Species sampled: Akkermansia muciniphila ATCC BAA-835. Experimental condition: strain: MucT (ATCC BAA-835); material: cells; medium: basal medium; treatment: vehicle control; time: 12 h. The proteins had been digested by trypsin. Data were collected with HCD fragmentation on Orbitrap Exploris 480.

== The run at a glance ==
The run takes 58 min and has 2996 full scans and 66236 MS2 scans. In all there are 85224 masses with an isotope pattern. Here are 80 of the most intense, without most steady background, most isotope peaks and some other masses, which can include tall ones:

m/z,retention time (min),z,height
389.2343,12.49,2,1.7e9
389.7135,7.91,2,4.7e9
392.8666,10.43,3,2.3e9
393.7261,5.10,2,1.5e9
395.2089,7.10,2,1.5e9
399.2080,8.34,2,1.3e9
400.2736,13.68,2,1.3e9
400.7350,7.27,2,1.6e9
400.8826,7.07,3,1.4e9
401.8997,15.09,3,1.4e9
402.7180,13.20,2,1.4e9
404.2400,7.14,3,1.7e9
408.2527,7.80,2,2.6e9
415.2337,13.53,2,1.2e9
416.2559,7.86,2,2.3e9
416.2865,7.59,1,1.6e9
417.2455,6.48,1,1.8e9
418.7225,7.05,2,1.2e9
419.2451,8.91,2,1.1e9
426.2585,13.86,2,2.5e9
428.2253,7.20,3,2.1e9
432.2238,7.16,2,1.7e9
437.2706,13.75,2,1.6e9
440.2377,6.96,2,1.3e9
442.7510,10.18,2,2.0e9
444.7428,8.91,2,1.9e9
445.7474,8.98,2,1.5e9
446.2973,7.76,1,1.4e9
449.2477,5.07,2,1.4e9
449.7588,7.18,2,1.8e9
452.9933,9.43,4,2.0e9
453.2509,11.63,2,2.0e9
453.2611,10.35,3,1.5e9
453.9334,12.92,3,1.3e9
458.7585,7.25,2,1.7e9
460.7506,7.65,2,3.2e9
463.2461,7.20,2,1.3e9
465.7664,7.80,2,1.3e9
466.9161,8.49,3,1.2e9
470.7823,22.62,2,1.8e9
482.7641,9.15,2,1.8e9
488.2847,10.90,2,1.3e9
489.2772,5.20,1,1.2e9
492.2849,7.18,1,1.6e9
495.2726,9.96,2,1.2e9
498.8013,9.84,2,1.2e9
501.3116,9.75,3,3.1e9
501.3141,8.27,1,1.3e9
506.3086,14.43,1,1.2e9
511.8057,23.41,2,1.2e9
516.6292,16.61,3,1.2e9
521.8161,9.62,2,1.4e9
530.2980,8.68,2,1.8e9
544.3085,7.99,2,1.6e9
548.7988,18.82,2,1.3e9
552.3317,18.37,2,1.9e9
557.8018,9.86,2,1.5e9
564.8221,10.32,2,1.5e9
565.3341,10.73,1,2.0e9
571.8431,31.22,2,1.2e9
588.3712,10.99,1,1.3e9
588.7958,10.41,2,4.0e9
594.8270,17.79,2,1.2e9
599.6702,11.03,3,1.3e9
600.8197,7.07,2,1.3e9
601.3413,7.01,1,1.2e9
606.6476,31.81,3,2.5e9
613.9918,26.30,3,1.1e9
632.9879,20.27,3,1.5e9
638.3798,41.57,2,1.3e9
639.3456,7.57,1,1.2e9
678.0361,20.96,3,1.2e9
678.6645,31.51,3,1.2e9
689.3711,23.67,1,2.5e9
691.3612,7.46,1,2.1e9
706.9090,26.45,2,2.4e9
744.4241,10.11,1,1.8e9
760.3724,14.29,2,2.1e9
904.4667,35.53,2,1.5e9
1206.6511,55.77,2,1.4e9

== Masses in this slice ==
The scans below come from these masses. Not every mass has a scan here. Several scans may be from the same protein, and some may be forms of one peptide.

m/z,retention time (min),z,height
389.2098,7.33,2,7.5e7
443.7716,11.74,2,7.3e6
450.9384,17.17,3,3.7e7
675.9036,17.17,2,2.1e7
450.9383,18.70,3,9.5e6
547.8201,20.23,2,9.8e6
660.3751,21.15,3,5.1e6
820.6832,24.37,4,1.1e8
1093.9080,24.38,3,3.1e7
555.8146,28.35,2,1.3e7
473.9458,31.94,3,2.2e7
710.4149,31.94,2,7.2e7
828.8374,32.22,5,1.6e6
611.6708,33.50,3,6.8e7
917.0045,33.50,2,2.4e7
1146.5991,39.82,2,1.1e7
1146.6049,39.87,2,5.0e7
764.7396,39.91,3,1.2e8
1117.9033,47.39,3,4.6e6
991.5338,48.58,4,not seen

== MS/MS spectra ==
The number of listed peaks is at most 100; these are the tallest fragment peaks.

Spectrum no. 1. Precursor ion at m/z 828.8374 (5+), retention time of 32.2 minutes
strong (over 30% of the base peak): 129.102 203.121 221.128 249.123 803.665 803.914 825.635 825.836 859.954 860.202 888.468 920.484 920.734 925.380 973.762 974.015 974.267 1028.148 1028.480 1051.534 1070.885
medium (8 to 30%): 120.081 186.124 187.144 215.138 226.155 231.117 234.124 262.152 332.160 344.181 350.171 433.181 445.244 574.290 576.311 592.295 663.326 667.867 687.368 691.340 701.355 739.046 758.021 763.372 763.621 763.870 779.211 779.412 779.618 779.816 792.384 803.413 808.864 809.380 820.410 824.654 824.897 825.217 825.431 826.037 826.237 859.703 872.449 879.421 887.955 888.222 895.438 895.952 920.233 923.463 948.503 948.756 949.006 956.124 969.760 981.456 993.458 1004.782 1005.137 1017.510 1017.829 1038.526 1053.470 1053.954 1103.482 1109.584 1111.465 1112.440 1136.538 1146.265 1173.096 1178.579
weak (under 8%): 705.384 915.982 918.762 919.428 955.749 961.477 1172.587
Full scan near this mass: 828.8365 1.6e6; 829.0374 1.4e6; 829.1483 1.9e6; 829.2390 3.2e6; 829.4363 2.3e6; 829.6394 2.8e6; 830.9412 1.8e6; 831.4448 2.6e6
Proposed sequence: TFTLELPKPPSGEKSAIELPSKSTYIFGKNSTDSNISR
Confidence: secure, 99%
Source protein: Uncharacterized protein (Amuc_0174, B2ULX4)
Marked peaks: 262.152 (y2) | 576.311 (y5) | 691.340 (y6) | 792.384 (y7) | 879.421 (y8) | 993.458 (y9) | 1178.579 (y11) | 663.326 (y12^2) | 895.438 (y16^2) | 1051.534 (y19^2) | 701.355 (y19^3) | 739.046 (y20^3) | 1172.587 (y21^2) | 872.449 (y24^3) | 1038.526 (y29^3) | 1070.885 (y30^3) | 779.211 (y36^5) | 249.123 (b2) | 350.171 (b3) | 592.295 (b5) | 705.384 (b6) | 231.117 (b2-H2O) | 332.160 (b3-H2O) | 445.244 (b4-H2O) | 574.290 (b5-H2O) | 687.368 (b6-H2O) | 221.128 (a2) | 825.431 (p-NH3^5) | 344.181 (internal TLE) | 120.081 (immonium F) | 779.412 (y36^5 iso1) | 779.618 (y36^5 iso2) | 779.816 (y36^5 iso3) | 825.635 (p-NH3^5 iso1) | 825.836 (p-NH3^5 iso2) | 826.037 (p-NH3^5 iso3) | 1173.096 (y21^2 iso1)

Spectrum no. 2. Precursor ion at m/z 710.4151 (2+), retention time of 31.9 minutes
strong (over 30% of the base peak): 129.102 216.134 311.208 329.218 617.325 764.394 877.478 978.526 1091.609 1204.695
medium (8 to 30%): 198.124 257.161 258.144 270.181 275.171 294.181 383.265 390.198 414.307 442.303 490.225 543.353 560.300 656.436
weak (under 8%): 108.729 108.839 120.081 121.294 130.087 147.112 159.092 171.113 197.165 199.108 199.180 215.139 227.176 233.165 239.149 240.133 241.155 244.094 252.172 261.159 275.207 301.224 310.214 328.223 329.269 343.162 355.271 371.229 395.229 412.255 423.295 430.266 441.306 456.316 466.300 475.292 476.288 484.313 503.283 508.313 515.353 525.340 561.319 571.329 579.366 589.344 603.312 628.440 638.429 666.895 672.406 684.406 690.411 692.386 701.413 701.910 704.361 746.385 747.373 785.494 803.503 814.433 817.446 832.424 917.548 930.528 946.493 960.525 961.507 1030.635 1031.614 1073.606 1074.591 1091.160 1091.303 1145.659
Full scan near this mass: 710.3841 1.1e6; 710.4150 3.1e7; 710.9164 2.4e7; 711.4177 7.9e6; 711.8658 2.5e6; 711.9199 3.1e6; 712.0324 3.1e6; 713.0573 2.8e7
Proposed sequence: SKIITLFGGLDQK
Confidence: secure, 99%
Source protein: Uncharacterized protein (Amuc_0174, B2ULX4)
Marked peaks: 147.112 (y1) | 275.171 (y2) | 390.198 (y3) | 503.283 (y4) | 560.300 (y5) | 617.325 (y6) | 764.394 (y7) | 877.478 (y8) | 978.526 (y9) | 1091.609 (y10) | 1204.695 (y11) | 666.895 (y12^2) | 216.134 (b2) | 329.218 (b3) | 442.303 (b4) | 543.353 (b5) | 656.436 (b6) | 803.503 (b7) | 917.548 (b9) | 1030.635 (b10) | 1145.659 (b11) | 129.102 (y1-H2O) | 130.087 (y1-NH3) | 257.161 (y2-H2O) | 258.144 (y2-NH3) | 746.385 (y7-H2O) | 747.373 (y7-NH3) | 961.507 (y9-NH3) | 1073.606 (y10-H2O) | 1074.591 (y10-NH3) | 198.124 (b2-H2O) | 199.108 (b2-NH3) | 311.208 (b3-H2O) | 525.340 (b5-H2O) | 638.429 (b6-H2O) | 785.494 (b7-H2O) | 301.224 (a3) | 414.307 (a4) | 515.353 (a5) | 628.440 (a6) | 701.413 (p-H2O^2) | 171.113 (internal GL) | 199.180 (internal II-CO) | 215.139 (internal IT) | 227.176 (internal II) | 233.165 (internal LF-CO) | 244.094 (internal DQ) | 261.159 (internal LF) | 310.214 (internal IIT-H2O) | 328.223 (internal IIT) | 343.162 (internal GGLD) | 355.271 (internal KII) | 441.306 (internal IITL) | 456.316 (internal KIIT) | 475.292 (internal ITLF) | 120.081 (immonium F) | 701.910 (p-H2O^2 iso1)

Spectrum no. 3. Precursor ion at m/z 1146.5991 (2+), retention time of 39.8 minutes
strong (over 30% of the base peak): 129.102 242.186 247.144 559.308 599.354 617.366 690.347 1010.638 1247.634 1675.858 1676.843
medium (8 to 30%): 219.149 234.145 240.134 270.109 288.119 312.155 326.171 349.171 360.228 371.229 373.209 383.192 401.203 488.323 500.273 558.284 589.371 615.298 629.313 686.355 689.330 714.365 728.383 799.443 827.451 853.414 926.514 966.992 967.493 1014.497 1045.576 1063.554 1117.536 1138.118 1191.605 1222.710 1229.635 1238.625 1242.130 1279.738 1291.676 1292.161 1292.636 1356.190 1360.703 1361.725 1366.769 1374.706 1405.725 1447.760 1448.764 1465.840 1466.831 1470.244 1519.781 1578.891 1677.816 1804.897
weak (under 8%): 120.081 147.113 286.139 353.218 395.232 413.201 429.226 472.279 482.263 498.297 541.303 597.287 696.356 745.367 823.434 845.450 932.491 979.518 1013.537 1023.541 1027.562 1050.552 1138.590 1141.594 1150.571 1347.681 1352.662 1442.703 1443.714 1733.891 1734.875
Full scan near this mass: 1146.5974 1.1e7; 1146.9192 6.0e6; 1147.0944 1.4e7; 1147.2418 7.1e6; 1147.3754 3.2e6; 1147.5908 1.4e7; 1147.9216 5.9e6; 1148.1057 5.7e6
Proposed sequence: FVLKEPMSLPSPIYMPIDSK
Confidence: probable, 90%
Source protein: Uncharacterized protein (Amuc_0174, B2ULX4)
Marked peaks: 147.113 (y1) | 234.145 (y2) | 349.171 (y3) | 559.308 (y5) | 690.347 (y6) | 853.414 (y7) | 1063.554 (y9) | 1150.571 (y10) | 1247.634 (y11) | 1360.703 (y12) | 1447.760 (y13) | 1675.858 (y15) | 1804.897 (y16) | 966.992 (y17^2) | 1023.541 (y18^2) | 247.144 (b2) | 360.228 (b3) | 488.323 (b4) | 617.366 (b5) | 845.450 (b7) | 932.491 (b8) | 1045.576 (b9) | 1733.891 (b15) | 129.102 (y1-H2O) | 541.303 (y5-H2O) | 1229.635 (y11-H2O) | 599.354 (b5-H2O) | 827.451 (b7-H2O) | 1027.562 (b9-H2O) | 219.149 (a2) | 589.371 (a5) | 242.186 (internal LK) | 326.171 (internal PID) | 353.218 (internal LKE-H2O) | 371.229 (internal LKE) | 395.232 (internal LPSP) | 413.201 (internal PIDS) | 689.330 (internal PSPIYM) | 120.081 (immonium F) | 967.493 (y17^2 iso1) | 1448.764 (y13 iso1)
Further peaks fit a co-eluting peptide: ADTLVEVEVTPNRPDLLSHNGMAYELAAISGR (3+, m/z 1146.91): 288.119 (b3) | 401.203 (b4) | 500.273 (b5) | 629.313 (b6) | 728.383 (b7) | 979.518 (y9) | 1050.552 (y10) | 1238.625 (y12) | 1352.662 (y13)

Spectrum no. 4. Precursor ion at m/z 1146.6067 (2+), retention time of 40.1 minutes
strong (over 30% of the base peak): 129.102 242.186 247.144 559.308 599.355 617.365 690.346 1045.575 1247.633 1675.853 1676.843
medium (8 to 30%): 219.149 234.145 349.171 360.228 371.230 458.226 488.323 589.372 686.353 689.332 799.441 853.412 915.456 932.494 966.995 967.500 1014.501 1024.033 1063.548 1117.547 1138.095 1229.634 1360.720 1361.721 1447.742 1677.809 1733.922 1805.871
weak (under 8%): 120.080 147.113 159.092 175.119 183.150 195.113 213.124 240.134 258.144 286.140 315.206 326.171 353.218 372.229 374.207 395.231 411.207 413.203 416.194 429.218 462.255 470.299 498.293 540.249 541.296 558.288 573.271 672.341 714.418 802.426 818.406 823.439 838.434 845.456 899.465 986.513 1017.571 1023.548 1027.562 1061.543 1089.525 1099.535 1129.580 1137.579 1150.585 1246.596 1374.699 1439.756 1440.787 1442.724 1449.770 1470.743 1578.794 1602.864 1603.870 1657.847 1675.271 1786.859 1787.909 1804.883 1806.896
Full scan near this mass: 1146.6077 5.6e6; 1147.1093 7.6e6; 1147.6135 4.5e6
Same precursor as scan 3 and at about the same time. Recurring here: that scan's y9, y10, y11, y12, y13, y15, y16 and y17^2.
Proposed sequence: FVLKEPMSLPSPIYMPIDSK
Confidence: secure, 99%
Source protein: Uncharacterized protein (Amuc_0174, B2ULX4)
Marked peaks: 147.113 (y1) | 234.145 (y2) | 349.171 (y3) | 462.255 (y4) | 559.308 (y5) | 690.346 (y6) | 853.412 (y7) | 1063.548 (y9) | 1150.585 (y10) | 1247.633 (y11) | 1360.720 (y12) | 1447.742 (y13) | 1578.794 (y14) | 1675.853 (y15) | 1804.883 (y16) | 966.995 (y17^2) | 247.144 (b2) | 360.228 (b3) | 488.323 (b4) | 617.365 (b5) | 714.418 (b6) | 845.456 (b7) | 932.494 (b8) | 1045.575 (b9) | 1602.864 (b14) | 129.102 (y1-H2O) | 541.296 (y5-H2O) | 672.341 (y6-H2O) | 1229.634 (y11-H2O) | 1657.847 (y15-H2O) | 599.355 (b5-H2O) | 915.456 (b8-NH3) | 1027.562 (b9-H2O) | 219.149 (a2) | 589.372 (a5) | 1138.095 (p-NH3^2) | 240.134 (internal KE-H2O) | 242.186 (internal LK) | 258.144 (internal KE) | 326.171 (internal PID) | 353.218 (internal LKE-H2O) | 371.230 (internal LKE) | 374.207 (internal PIY) | 395.231 (internal LPSP) | 413.203 (internal PIDS) | 429.218 (internal PMSL) | 470.299 (internal VLKE) | 558.288 (internal PSPIY) | 689.332 (internal PSPIYM) | 120.080 (immonium F) | 967.500 (y17^2 iso1) | 1361.721 (y12 iso1) | 1603.870 (b14 iso1) | 1676.843 (y15 iso1) | 1805.871 (y16 iso1)

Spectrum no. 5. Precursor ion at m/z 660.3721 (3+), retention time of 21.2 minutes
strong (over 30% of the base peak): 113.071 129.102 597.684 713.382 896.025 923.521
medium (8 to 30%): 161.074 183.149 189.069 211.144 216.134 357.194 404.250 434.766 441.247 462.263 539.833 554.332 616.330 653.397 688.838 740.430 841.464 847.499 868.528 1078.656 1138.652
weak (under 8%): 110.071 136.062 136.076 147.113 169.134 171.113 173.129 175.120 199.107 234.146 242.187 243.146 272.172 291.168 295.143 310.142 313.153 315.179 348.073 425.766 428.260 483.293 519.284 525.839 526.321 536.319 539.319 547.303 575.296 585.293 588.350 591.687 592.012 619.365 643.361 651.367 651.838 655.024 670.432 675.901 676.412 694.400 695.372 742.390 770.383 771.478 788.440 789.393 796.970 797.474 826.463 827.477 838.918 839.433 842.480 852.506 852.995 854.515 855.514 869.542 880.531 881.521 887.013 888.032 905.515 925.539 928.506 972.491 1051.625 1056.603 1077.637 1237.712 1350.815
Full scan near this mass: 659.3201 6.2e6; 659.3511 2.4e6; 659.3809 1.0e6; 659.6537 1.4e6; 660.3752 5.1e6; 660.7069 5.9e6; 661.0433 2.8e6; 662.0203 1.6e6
Proposed sequence: GMPTNKLVSKPLPPDLGSK
Confidence: secure, 99%
Source protein: Uncharacterized protein (Amuc_0174, B2ULX4)
Marked peaks: 147.113 (y1) | 234.146 (y2) | 291.168 (y3) | 404.250 (y4) | 519.284 (y5) | 616.330 (y6) | 713.382 (y7) | 357.194 (y7^2) | 826.463 (y8) | 923.521 (y9) | 462.263 (y9^2) | 1051.625 (y10) | 526.321 (y10^2) | 1138.652 (y11) | 1237.712 (y12) | 619.365 (y12^2) | 1350.815 (y13) | 675.901 (y13^2) | 796.970 (y15^2) | 847.499 (y16^2) | 896.025 (y17^2) | 597.684 (y17^3) | 189.069 (b2) | 742.390 (b7) | 841.464 (b8) | 928.506 (b9) | 1056.603 (b10) | 788.440 (b15^2) | 129.102 (y1-H2O) | 216.134 (y2-H2O) | 695.372 (y7-H2O) | 905.515 (y9-H2O) | 887.013 (y17-H2O^2) | 161.074 (a2) | 171.113 (internal LG) | 183.149 (internal PL-CO) | 199.107 (internal PT) | 211.144 (internal PL) | 242.187 (internal KL) | 243.146 (internal NK) | 295.143 (internal PTN-H2O) | 310.142 (internal PPD) | 313.153 (internal PTN) | 441.247 (internal PTNK) | 554.332 (internal PTNKL) | 653.397 (internal PTNKLV) | 797.474 (y15^2 iso1)

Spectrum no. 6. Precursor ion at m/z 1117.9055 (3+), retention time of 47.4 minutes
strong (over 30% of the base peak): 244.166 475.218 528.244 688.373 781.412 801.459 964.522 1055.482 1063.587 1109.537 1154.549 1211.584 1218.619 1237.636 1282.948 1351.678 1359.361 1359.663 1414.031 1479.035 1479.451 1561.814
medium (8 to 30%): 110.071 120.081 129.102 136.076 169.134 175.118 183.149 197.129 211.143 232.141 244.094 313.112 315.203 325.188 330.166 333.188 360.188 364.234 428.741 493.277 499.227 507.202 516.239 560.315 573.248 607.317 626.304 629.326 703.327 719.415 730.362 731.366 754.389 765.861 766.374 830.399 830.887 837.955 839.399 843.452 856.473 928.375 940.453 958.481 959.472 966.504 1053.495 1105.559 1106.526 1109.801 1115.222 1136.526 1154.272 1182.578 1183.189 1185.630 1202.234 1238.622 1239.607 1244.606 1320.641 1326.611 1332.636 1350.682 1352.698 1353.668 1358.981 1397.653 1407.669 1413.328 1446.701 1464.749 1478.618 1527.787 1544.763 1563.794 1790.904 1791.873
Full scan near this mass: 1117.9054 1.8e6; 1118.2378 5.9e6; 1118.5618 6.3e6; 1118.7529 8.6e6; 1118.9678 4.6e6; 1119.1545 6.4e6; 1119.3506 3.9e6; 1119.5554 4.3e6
Proposed sequence: NSKGELTLDFINESELPLNC(pam)VYIQNLTGR
Confidence: favoured, 75%
Source protein: Uncharacterized protein (Amuc_0174, B2ULX4), if the peptide is right
Marked peaks: 175.118 (y1) | 232.141 (y2) | 333.188 (y3) | 560.315 (y5) | 688.373 (y6) | 801.459 (y7) | 964.522 (y8) | 1063.587 (y9) | 1237.636 (y10) | 1351.678 (y11) | 1464.749 (y12) | 1561.814 (y13) | 781.412 (y13^2) | 837.955 (y14^2) | 516.239 (b5) | 629.326 (b6) | 730.362 (b7) | 843.452 (b8) | 958.481 (b9) | 1105.559 (b10) | 1218.619 (b11) | 731.366 (b13^2) | 839.399 (b15^2) | 1790.904 (b16) | 1353.668 (y23-NH3^2) | 766.374 (b14-NH3^2) | 830.399 (b15-H2O^2) | 830.887 (b15-NH3^2) | 325.188 (internal PLN) | 330.166 (internal TLD) | 120.081 (immonium F) | 136.076 (immonium Y)

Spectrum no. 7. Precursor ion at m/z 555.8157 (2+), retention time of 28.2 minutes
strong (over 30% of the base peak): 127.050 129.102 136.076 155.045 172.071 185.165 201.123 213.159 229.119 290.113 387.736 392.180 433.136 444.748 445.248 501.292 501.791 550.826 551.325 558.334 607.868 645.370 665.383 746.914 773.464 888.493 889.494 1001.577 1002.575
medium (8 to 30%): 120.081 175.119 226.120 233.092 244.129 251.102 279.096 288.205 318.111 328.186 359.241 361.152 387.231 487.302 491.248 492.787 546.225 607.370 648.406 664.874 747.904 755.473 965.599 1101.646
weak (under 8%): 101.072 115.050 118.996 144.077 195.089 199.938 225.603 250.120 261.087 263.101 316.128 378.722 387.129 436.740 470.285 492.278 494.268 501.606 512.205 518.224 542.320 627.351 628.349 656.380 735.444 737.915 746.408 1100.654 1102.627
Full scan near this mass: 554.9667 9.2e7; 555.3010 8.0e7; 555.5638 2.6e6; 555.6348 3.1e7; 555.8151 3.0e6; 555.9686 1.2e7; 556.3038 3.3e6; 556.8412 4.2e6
Proposed sequence: SLPPASVNGIR
Confidence: favoured, 65%
Source protein: a variant or close relative of Uncharacterized protein (Amuc_0174, B2ULX4), if the peptide is right
Marked peaks: 175.119 (y1) | 288.205 (y2) | 558.334 (y5) | 645.370 (y6) | 201.123 (b2) | 627.351 (y6-H2O) | 628.349 (y6-NH3)
Further peaks fit a co-eluting peptide: GNYDLVLDKSAQALR (3+, m/z 554.97): 172.071 (b2) | 359.241 (y3) | 487.302 (y4) | 773.464 (y7) | 888.493 (y8) | 1001.577 (y9)

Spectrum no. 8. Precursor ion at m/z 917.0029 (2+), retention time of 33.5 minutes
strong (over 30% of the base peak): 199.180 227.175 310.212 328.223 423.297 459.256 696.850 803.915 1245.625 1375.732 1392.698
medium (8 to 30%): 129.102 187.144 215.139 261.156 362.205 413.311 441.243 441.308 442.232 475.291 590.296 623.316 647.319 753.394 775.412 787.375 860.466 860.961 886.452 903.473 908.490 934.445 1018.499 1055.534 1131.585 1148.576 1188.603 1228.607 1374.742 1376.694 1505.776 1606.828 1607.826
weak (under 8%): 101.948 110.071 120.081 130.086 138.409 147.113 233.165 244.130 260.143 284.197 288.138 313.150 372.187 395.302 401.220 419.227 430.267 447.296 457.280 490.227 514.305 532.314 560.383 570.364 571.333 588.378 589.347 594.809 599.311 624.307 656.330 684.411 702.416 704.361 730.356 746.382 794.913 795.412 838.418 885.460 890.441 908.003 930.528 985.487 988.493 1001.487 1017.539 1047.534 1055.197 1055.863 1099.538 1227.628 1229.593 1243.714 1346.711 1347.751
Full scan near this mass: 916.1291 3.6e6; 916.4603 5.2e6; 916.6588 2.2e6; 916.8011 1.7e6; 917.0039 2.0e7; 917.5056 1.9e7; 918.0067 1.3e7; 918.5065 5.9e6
Proposed sequence: IITLFGGLDQKGMPTNK
Confidence: secure, 99%
Source protein: Uncharacterized protein (Amuc_0174, B2ULX4)
Marked peaks: 147.113 (y1) | 261.156 (y2) | 362.205 (y3) | 459.256 (y4) | 590.296 (y5) | 647.319 (y6) | 775.412 (y7) | 903.473 (y8) | 1018.499 (y9) | 1131.585 (y10) | 1188.603 (y11) | 594.809 (y11^2) | 1245.625 (y12) | 623.316 (y12^2) | 1392.698 (y13) | 696.850 (y13^2) | 1505.776 (y14) | 753.394 (y14^2) | 1606.828 (y15) | 803.915 (y15^2) | 860.466 (y16^2) | 227.175 (b2) | 328.223 (b3) | 441.308 (b4) | 588.378 (b5) | 702.416 (b7) | 930.528 (b9) | 1243.714 (b12) | 1374.742 (b13) | 129.102 (y1-H2O) | 130.086 (y1-NH3) | 244.130 (y2-NH3) | 441.243 (y4-H2O) | 442.232 (y4-NH3) | 885.460 (y8-H2O) | 886.452 (y8-NH3) | 1228.607 (y12-NH3) | 794.913 (y15-H2O^2) | 795.412 (y15-NH3^2) | 310.212 (b3-H2O) | 423.297 (b4-H2O) | 570.364 (b5-H2O) | 684.411 (b7-H2O) | 199.180 (a2) | 413.311 (a4) | 560.383 (a5) | 908.003 (p-H2O^2) | 908.490 (p-NH3^2) | 187.144 (internal IT-CO) | 215.139 (internal IT) | 313.150 (internal PTN) | 372.187 (internal DQK) | 419.227 (internal TLFG) | 475.291 (internal ITLF) | 120.081 (immonium F) | 860.961 (y16^2 iso1) | 1607.826 (y15 iso1)

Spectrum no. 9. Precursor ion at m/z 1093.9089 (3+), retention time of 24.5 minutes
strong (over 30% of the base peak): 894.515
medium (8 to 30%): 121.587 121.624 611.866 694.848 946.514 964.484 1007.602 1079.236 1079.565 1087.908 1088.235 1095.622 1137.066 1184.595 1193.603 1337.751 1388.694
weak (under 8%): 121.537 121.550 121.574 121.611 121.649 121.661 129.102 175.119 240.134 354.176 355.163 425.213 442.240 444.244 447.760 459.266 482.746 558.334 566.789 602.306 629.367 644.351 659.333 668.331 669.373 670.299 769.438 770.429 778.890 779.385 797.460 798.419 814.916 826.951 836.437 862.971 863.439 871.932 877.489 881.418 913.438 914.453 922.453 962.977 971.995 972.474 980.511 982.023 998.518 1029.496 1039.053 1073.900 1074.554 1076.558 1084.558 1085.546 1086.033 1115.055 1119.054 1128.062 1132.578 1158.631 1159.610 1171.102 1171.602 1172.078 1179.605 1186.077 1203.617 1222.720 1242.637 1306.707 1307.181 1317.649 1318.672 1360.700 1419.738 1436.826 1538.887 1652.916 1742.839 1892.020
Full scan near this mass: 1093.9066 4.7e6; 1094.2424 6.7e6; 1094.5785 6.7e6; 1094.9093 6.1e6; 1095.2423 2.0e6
Proposed sequence: TPSRPEPAQPAANAPAADTVDKSLPPAAVNGIR
Confidence: secure, 99%
Source protein: Uncharacterized protein (Amuc_0174, B2ULX4)
Marked peaks: 175.119 (y1) | 459.266 (y4) | 558.334 (y5) | 629.367 (y6) | 797.460 (y8) | 894.515 (y9) | 447.760 (y9^2) | 1007.602 (y10) | 1222.720 (y12) | 611.866 (y12^2) | 1337.751 (y13) | 669.373 (y13^2) | 1436.826 (y14) | 769.438 (y15^2) | 1652.916 (y16) | 826.951 (y16^2) | 1892.020 (y19) | 946.514 (y19^2) | 982.023 (y20^2) | 1039.053 (y21^2) | 1074.554 (y22^2) | 1158.631 (y24^2) | 1306.707 (y27^2) | 1419.738 (y29^2) | 442.240 (b4) | 668.331 (b6) | 836.437 (b8) | 964.484 (b9) | 482.746 (b9^2) | 1132.578 (b11) | 566.789 (b11^2) | 1203.617 (b12) | 602.306 (b12^2) | 1317.649 (b13) | 659.333 (b13^2) | 1388.694 (b14) | 694.848 (b14^2) | 778.890 (b16^2) | 1742.839 (b18) | 871.932 (b18^2) | 922.453 (b19^2) | 971.995 (b20^2) | 1029.496 (b21^2) | 1137.066 (b23^2) | 1193.603 (b24^2) | 877.489 (y9-NH3) | 425.213 (b4-NH3) | 913.438 (b19-H2O^2) | 962.977 (b20-H2O^2) | 1084.558 (b22-H2O^2) | 1128.062 (b23-H2O^2) | 1184.595 (b24-H2O^2) | 1360.700 (a14) | 1087.908 (p-H2O^3) | 1088.235 (p-NH3^3) | 240.134 (internal PAA) | 354.176 (internal PAAN) | 355.163 (internal PAAD) | 444.244 (internal TVDK) | 779.385 (b16^2 iso1)

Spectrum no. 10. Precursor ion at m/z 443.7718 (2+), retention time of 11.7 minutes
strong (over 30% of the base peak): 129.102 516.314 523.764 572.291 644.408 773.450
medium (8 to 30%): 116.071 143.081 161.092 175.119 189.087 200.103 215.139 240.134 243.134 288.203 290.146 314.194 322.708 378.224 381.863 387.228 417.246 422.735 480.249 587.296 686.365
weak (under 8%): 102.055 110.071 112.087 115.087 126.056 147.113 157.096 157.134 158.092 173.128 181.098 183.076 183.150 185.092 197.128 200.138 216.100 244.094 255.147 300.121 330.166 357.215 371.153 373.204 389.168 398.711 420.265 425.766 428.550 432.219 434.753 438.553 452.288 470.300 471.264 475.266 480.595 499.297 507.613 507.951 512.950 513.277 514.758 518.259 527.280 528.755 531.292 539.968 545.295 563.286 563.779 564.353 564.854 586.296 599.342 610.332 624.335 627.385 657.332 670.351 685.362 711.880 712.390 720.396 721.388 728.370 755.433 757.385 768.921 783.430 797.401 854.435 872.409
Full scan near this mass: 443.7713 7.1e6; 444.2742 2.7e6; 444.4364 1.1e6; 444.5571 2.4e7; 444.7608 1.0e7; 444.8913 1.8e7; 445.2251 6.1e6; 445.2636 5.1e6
Proposed sequence: LEKVEIR
Confidence: secure, 99%
Source protein: Uncharacterized protein (Amuc_0174, B2ULX4)
Marked peaks: 175.119 (y1) | 288.203 (y2) | 417.246 (y3) | 516.314 (y4) | 644.408 (y5) | 322.708 (y5^2) | 773.450 (y6) | 387.228 (y6^2) | 243.134 (b2) | 470.300 (b4) | 599.342 (b5) | 158.092 (y1-NH3) | 627.385 (y5-NH3) | 314.194 (y5-NH3^2) | 755.433 (y6-H2O) | 378.224 (y6-H2O^2) | 452.288 (b4-H2O) | 215.139 (a2) | 357.215 (internal EKV) | 102.055 (immonium E) | 112.087 (immonium R-NH3)
Further peaks fit a co-eluting peptide: ERVPQPPPGPEK (3+, m/z 444.24): 147.113 (y1) | 527.280 (y5) | 610.332 (b5) | 624.335 (y6) | 721.388 (y7)

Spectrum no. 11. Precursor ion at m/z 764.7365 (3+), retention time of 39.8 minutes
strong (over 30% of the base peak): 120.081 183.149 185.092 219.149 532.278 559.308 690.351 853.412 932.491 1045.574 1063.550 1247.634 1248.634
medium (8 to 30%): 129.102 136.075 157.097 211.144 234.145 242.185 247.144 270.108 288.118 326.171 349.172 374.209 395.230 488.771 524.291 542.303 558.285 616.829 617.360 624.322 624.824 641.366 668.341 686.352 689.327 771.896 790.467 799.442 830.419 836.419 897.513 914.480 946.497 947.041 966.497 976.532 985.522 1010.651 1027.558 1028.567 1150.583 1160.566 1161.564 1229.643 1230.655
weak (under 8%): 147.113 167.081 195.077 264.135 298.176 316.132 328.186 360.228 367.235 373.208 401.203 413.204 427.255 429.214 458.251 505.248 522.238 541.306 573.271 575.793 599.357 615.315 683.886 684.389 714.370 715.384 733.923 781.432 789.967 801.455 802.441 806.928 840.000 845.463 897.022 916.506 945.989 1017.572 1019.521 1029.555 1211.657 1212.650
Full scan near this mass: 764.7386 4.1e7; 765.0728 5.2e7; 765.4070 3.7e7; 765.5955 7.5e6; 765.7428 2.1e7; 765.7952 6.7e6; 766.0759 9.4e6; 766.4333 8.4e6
The same neutral mass as scan 3, at another charge and at about the same time. Recurring here: that scan's y2, y3, y5, y6, y7, y9, y10 and y11.
Proposed sequence: FVLKEPMSLPSPIYMPIDSK
Confidence: secure, 99%
Source protein: Uncharacterized protein (Amuc_0174, B2ULX4)
Marked peaks: 147.113 (y1) | 234.145 (y2) | 349.172 (y3) | 559.308 (y5) | 690.351 (y6) | 853.412 (y7) | 966.497 (y8) | 1063.550 (y9) | 532.278 (y9^2) | 1150.583 (y10) | 575.793 (y10^2) | 1247.634 (y11) | 624.322 (y11^2) | 247.144 (b2) | 360.228 (b3) | 617.360 (b5) | 845.463 (b7) | 932.491 (b8) | 1045.574 (b9) | 129.102 (y1-H2O) | 615.315 (y11-H2O^2) | 599.357 (b5-H2O) | 914.480 (b8-H2O) | 1027.558 (b9-H2O) | 1211.657 (b11-H2O) | 219.149 (a2) | 157.097 (internal PS-CO) | 167.081 (internal PS-H2O) | 183.149 (internal LP-CO) | 185.092 (internal PS) | 211.144 (internal LP) | 242.185 (internal LK) | 298.176 (internal SLP) | 316.132 (internal PMS) | 326.171 (internal PID) | 374.209 (internal PIY) | 395.230 (internal LPSP) | 413.204 (internal PIDS) | 429.214 (internal PMSL) | 505.248 (internal PIYM) | 715.384 (internal PIYMPI) | 120.081 (immonium F) | 136.075 (immonium Y) | 624.824 (y11^2 iso1) | 1028.567 (b9-H2O iso1) | 1212.650 (b11-H2O iso1) | 1248.634 (y11 iso1)

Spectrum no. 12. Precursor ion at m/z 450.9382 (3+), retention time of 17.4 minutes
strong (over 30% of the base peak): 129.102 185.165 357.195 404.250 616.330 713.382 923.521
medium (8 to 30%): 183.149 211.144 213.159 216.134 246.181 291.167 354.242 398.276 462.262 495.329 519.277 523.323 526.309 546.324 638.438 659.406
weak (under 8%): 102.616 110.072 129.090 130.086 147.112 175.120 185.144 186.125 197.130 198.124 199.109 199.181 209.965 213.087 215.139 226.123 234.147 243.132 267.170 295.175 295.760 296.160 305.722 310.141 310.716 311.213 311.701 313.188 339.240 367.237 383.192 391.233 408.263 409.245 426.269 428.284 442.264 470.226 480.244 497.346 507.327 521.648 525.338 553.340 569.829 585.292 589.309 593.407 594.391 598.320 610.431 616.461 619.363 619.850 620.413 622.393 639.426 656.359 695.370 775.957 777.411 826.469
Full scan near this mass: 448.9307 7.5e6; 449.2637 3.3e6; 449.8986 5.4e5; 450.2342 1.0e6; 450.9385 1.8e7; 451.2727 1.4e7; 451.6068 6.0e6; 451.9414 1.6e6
Against scan 5, the neutral mass is about 628.30 Da lighter. Shared peaks include that scan's y6, y7, y7^2, y8, y9, y9^2, y10^2 and y12^2. Shifted by that mass: scan 5's b8 to 213.159 (b2 here).
Proposed sequence: LVSKPLPPDLGSK
Confidence: secure, 99%
Source protein: Uncharacterized protein (Amuc_0174, B2ULX4)
Marked peaks: 147.112 (y1) | 234.147 (y2) | 291.167 (y3) | 404.250 (y4) | 519.277 (y5) | 616.330 (y6) | 713.382 (y7) | 357.195 (y7^2) | 826.469 (y8) | 923.521 (y9) | 462.262 (y9^2) | 526.309 (y10^2) | 569.829 (y11^2) | 619.363 (y12^2) | 213.159 (b2) | 428.284 (b4) | 525.338 (b5) | 129.102 (y1-H2O) | 130.086 (y1-NH3) | 216.134 (y2-H2O) | 598.320 (y6-H2O) | 695.370 (y7-H2O) | 507.327 (b5-H2O) | 620.413 (b6-H2O) | 185.165 (a2) | 497.346 (a5) | 183.149 (internal PL-CO) | 211.144 (internal PL) | 213.087 (internal PD) | 295.175 (internal SKP-H2O) | 310.141 (internal PPD) | 313.188 (internal SKP) | 339.240 (internal KPL) | 383.192 (internal PDLG) | 426.269 (internal SKPL) | 470.226 (internal PDLGS) | 480.244 (internal PPDLG)

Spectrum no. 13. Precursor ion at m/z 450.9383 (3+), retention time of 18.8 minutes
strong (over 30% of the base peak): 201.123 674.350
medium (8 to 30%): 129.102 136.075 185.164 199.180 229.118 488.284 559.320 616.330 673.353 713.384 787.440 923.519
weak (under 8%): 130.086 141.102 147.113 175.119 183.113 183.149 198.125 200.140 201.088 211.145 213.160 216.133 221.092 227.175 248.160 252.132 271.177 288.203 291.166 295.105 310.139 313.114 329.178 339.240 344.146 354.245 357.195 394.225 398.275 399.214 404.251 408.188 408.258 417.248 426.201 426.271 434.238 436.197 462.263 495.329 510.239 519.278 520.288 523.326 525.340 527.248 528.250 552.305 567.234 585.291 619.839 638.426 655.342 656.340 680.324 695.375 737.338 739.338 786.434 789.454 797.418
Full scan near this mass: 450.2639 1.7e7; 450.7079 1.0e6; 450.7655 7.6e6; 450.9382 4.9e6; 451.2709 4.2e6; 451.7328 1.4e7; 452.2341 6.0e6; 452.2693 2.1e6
The same precursor as scan 12. Shared peaks include scan 12's y3, y4, y5, y6, y7, y7^2, y9 and y9^2.
Proposed sequence: LVSKPLPPDLGSK
Confidence: secure, 99%
Source protein: Uncharacterized protein (Amuc_0174, B2ULX4)
Marked peaks: 147.113 (y1) | 291.166 (y3) | 404.251 (y4) | 519.278 (y5) | 616.330 (y6) | 713.384 (y7) | 357.195 (y7^2) | 923.519 (y9) | 462.263 (y9^2) | 213.160 (b2) | 525.340 (b5) | 638.426 (b6) | 129.102 (y1-H2O) | 130.086 (y1-NH3) | 216.133 (y2-H2O) | 695.375 (y7-H2O) | 408.258 (b8-NH3^2) | 185.164 (a2)

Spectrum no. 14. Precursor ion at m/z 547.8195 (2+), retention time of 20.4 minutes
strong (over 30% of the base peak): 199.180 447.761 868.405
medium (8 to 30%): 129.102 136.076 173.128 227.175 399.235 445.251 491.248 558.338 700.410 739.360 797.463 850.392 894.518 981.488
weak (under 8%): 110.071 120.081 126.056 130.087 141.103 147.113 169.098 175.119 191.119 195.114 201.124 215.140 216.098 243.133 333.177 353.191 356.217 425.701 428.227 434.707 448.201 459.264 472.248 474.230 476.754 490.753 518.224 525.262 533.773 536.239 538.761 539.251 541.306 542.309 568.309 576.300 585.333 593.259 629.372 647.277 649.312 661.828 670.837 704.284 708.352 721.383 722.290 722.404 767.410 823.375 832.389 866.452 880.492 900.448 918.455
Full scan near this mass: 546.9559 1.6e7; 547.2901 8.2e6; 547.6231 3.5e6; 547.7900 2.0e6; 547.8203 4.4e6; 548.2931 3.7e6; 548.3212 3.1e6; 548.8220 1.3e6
Relative to scan 9, this peptide measures about 2185.08 Da lighter. The peaks in common include that scan's y1, y4, y5, y6, y8, y9 and y9^2.
Proposed sequence: SLPPAAVNGIR
Confidence: secure, 99%
Source protein: Uncharacterized protein (Amuc_0174, B2ULX4)
Marked peaks: 175.119 (y1) | 459.264 (y4) | 558.338 (y5) | 629.372 (y6) | 700.410 (y7) | 797.463 (y8) | 399.235 (y8^2) | 894.518 (y9) | 447.761 (y9^2) | 201.124 (b2) | 541.306 (y5-NH3) | 173.128 (a2) | 141.103 (internal PA-CO) | 169.098 (internal PA) | 195.114 (internal PP)

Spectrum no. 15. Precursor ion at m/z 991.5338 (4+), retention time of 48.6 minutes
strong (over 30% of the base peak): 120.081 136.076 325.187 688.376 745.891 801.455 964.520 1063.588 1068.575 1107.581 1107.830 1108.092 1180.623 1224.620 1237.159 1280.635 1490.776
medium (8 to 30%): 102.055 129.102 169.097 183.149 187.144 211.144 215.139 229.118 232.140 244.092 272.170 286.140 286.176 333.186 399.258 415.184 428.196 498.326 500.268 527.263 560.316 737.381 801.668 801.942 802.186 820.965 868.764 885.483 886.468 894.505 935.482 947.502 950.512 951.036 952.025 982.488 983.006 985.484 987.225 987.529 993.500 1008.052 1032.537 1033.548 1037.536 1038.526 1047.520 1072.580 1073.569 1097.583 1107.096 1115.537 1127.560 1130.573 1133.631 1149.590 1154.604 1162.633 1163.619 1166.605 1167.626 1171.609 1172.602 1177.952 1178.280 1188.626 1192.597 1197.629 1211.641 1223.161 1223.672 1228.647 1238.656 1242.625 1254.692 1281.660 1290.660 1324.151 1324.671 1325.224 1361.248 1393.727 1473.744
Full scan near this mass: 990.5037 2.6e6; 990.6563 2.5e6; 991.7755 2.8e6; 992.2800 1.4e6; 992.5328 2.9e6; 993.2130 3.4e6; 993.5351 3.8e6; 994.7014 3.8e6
Proposed sequence: TLALVGKNSKGELTLDFINESELPLNCVYIQNLTGR
Confidence: secure, 99%
Source protein: Uncharacterized protein (Amuc_0174, B2ULX4)
Marked peaks: 232.140 (y2) | 333.186 (y3) | 560.316 (y5) | 688.376 (y6) | 801.455 (y7) | 964.520 (y8) | 1063.588 (y9) | 1166.605 (y10) | 1280.635 (y11) | 1393.727 (y12) | 1490.776 (y13) | 745.891 (y13^2) | 215.139 (b2) | 286.176 (b3) | 399.258 (b4) | 498.326 (b5) | 820.965 (b16^2) | 894.505 (b17^2) | 951.036 (b18^2) | 1008.052 (b19^2) | 1072.580 (b20^2) | 1180.623 (b22^2) | 1237.159 (b23^2) | 947.502 (y8-NH3) | 1473.744 (y13-NH3) | 737.381 (y13-NH3^2) | 885.483 (b17-H2O^2) | 1107.096 (b21-H2O^2) | 1107.581 (b21-NH3^2) | 1171.609 (b22-H2O^2) | 1228.647 (b23-NH3^2) | 187.144 (a2) | 183.149 (internal LP-CO) | 211.144 (internal LP) | 229.118 (internal LD) | 244.092 (internal NE) | 325.187 (internal PLN) | 428.196 (internal PLNC) | 527.263 (internal PLNCV) | 102.055 (immonium E) | 120.081 (immonium F) | 136.076 (immonium Y)

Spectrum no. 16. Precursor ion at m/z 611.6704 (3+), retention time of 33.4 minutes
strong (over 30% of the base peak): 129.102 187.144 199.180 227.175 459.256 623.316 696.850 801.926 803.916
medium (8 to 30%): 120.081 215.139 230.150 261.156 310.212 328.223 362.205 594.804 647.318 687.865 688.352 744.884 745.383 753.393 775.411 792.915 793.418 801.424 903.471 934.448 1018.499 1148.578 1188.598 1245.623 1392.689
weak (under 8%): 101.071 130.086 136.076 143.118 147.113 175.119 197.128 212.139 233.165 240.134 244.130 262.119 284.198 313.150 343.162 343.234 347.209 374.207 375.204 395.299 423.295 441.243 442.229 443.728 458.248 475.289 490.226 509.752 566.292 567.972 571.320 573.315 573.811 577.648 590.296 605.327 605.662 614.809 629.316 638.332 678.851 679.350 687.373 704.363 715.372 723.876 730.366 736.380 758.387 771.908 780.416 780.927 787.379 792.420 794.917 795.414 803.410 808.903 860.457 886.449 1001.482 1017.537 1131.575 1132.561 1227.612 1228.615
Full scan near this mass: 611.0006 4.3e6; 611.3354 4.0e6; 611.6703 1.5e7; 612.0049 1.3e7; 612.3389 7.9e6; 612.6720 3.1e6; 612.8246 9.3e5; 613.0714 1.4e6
The same neutral mass as scan 8, at another charge and at about the same time. The peaks in common include that scan's y11^2, y12, y12^2, y13, y13^2, y14^2, y15^2 and y16^2.
Proposed sequence: IITLFGGLDQKGMPTNK
Confidence: secure, 99%
Source protein: Uncharacterized protein (Amuc_0174, B2ULX4)
Marked peaks: 147.113 (y1) | 261.156 (y2) | 362.205 (y3) | 459.256 (y4) | 590.296 (y5) | 647.318 (y6) | 775.411 (y7) | 903.471 (y8) | 1018.499 (y9) | 509.752 (y9^2) | 1131.575 (y10) | 566.292 (y10^2) | 1188.598 (y11) | 594.804 (y11^2) | 1245.623 (y12) | 623.316 (y12^2) | 1392.689 (y13) | 696.850 (y13^2) | 753.393 (y14^2) | 803.916 (y15^2) | 860.457 (y16^2) | 227.175 (b2) | 328.223 (b3) | 129.102 (y1-H2O) | 130.086 (y1-NH3) | 244.130 (y2-NH3) | 441.243 (y4-H2O) | 442.229 (y4-NH3) | 758.387 (y7-NH3) | 886.449 (y8-NH3) | 443.728 (y8-NH3^2) | 1227.612 (y12-H2O) | 744.884 (y14-NH3^2) | 794.917 (y15-H2O^2) | 310.212 (b3-H2O) | 423.295 (b4-H2O) | 199.180 (a2) | 605.662 (p-H2O^3) | 187.144 (internal IT-CO) | 197.128 (internal IT-H2O) | 215.139 (internal IT) | 262.119 (internal FGG) | 313.150 (internal PTN) | 343.162 (internal GGLD) | 375.204 (internal LFGG) | 475.289 (internal ITLF) | 101.071 (immonium Q) | 120.081 (immonium F) | 795.414 (y15-H2O^2 iso1) | 1228.615 (y12-H2O iso1)

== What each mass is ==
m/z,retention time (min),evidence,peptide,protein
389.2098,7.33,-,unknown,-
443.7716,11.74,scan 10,LEKVEIR,Uncharacterized protein (B2ULX4)
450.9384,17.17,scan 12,LVSKPLPPDLGSK,Uncharacterized protein (B2ULX4)
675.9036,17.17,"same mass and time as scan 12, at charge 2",LVSKPLPPDLGSK,Uncharacterized protein (B2ULX4)
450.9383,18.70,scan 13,LVSKPLPPDLGSK,Uncharacterized protein (B2ULX4)
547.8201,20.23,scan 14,SLPPAAVNGIR,Uncharacterized protein (B2ULX4)
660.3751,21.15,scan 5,GMPTNKLVSKPLPPDLGSK,Uncharacterized protein (B2ULX4)
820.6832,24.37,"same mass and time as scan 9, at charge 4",TPSRPEPAQPAANAPAADTVDKSLPPAAVNGIR,Uncharacterized protein (B2ULX4)
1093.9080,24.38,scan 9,TPSRPEPAQPAANAPAADTVDKSLPPAAVNGIR,Uncharacterized protein (B2ULX4)
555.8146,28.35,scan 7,SLPPASVNGIR (uncertain),"a variant or close relative of Uncharacterized protein (B2ULX4), if the peptide is right"
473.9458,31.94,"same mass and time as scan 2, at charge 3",SKIITLFGGLDQK,Uncharacterized protein (B2ULX4)
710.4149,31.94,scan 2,SKIITLFGGLDQK,Uncharacterized protein (B2ULX4)
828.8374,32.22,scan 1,TFTLELPKPPSGEKSAIELPSKSTYIFGKNSTDSNISR,Uncharacterized protein (B2ULX4)
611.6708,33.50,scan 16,IITLFGGLDQKGMPTNK,Uncharacterized protein (B2ULX4)
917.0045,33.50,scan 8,IITLFGGLDQKGMPTNK,Uncharacterized protein (B2ULX4)
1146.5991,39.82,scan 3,FVLKEPMSLPSPIYMPIDSK,Uncharacterized protein (B2ULX4)
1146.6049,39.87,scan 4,FVLKEPMSLPSPIYMPIDSK,Uncharacterized protein (B2ULX4)
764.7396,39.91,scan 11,FVLKEPMSLPSPIYMPIDSK,Uncharacterized protein (B2ULX4)
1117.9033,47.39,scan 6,NSKGELTLDFINESELPLNC(pam)VYIQNLTGR (uncertain),"Uncharacterized protein (B2ULX4), if the peptide is right"
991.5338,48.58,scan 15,TLALVGKNSKGELTLDFINESELPLNCVYIQNLTGR,Uncharacterized protein (B2ULX4)

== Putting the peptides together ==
- Scans 1, 2, 3, 4, 5, 8, 9, 10, 11, 12, 13, 14, 15 and 16: 10 peptides of Uncharacterized protein (Amuc_0174, B2ULX4). These scans cover residues 40-92, 94-100 and 113-218 of its 285 residues. Scans 6 and 7 may belong here too.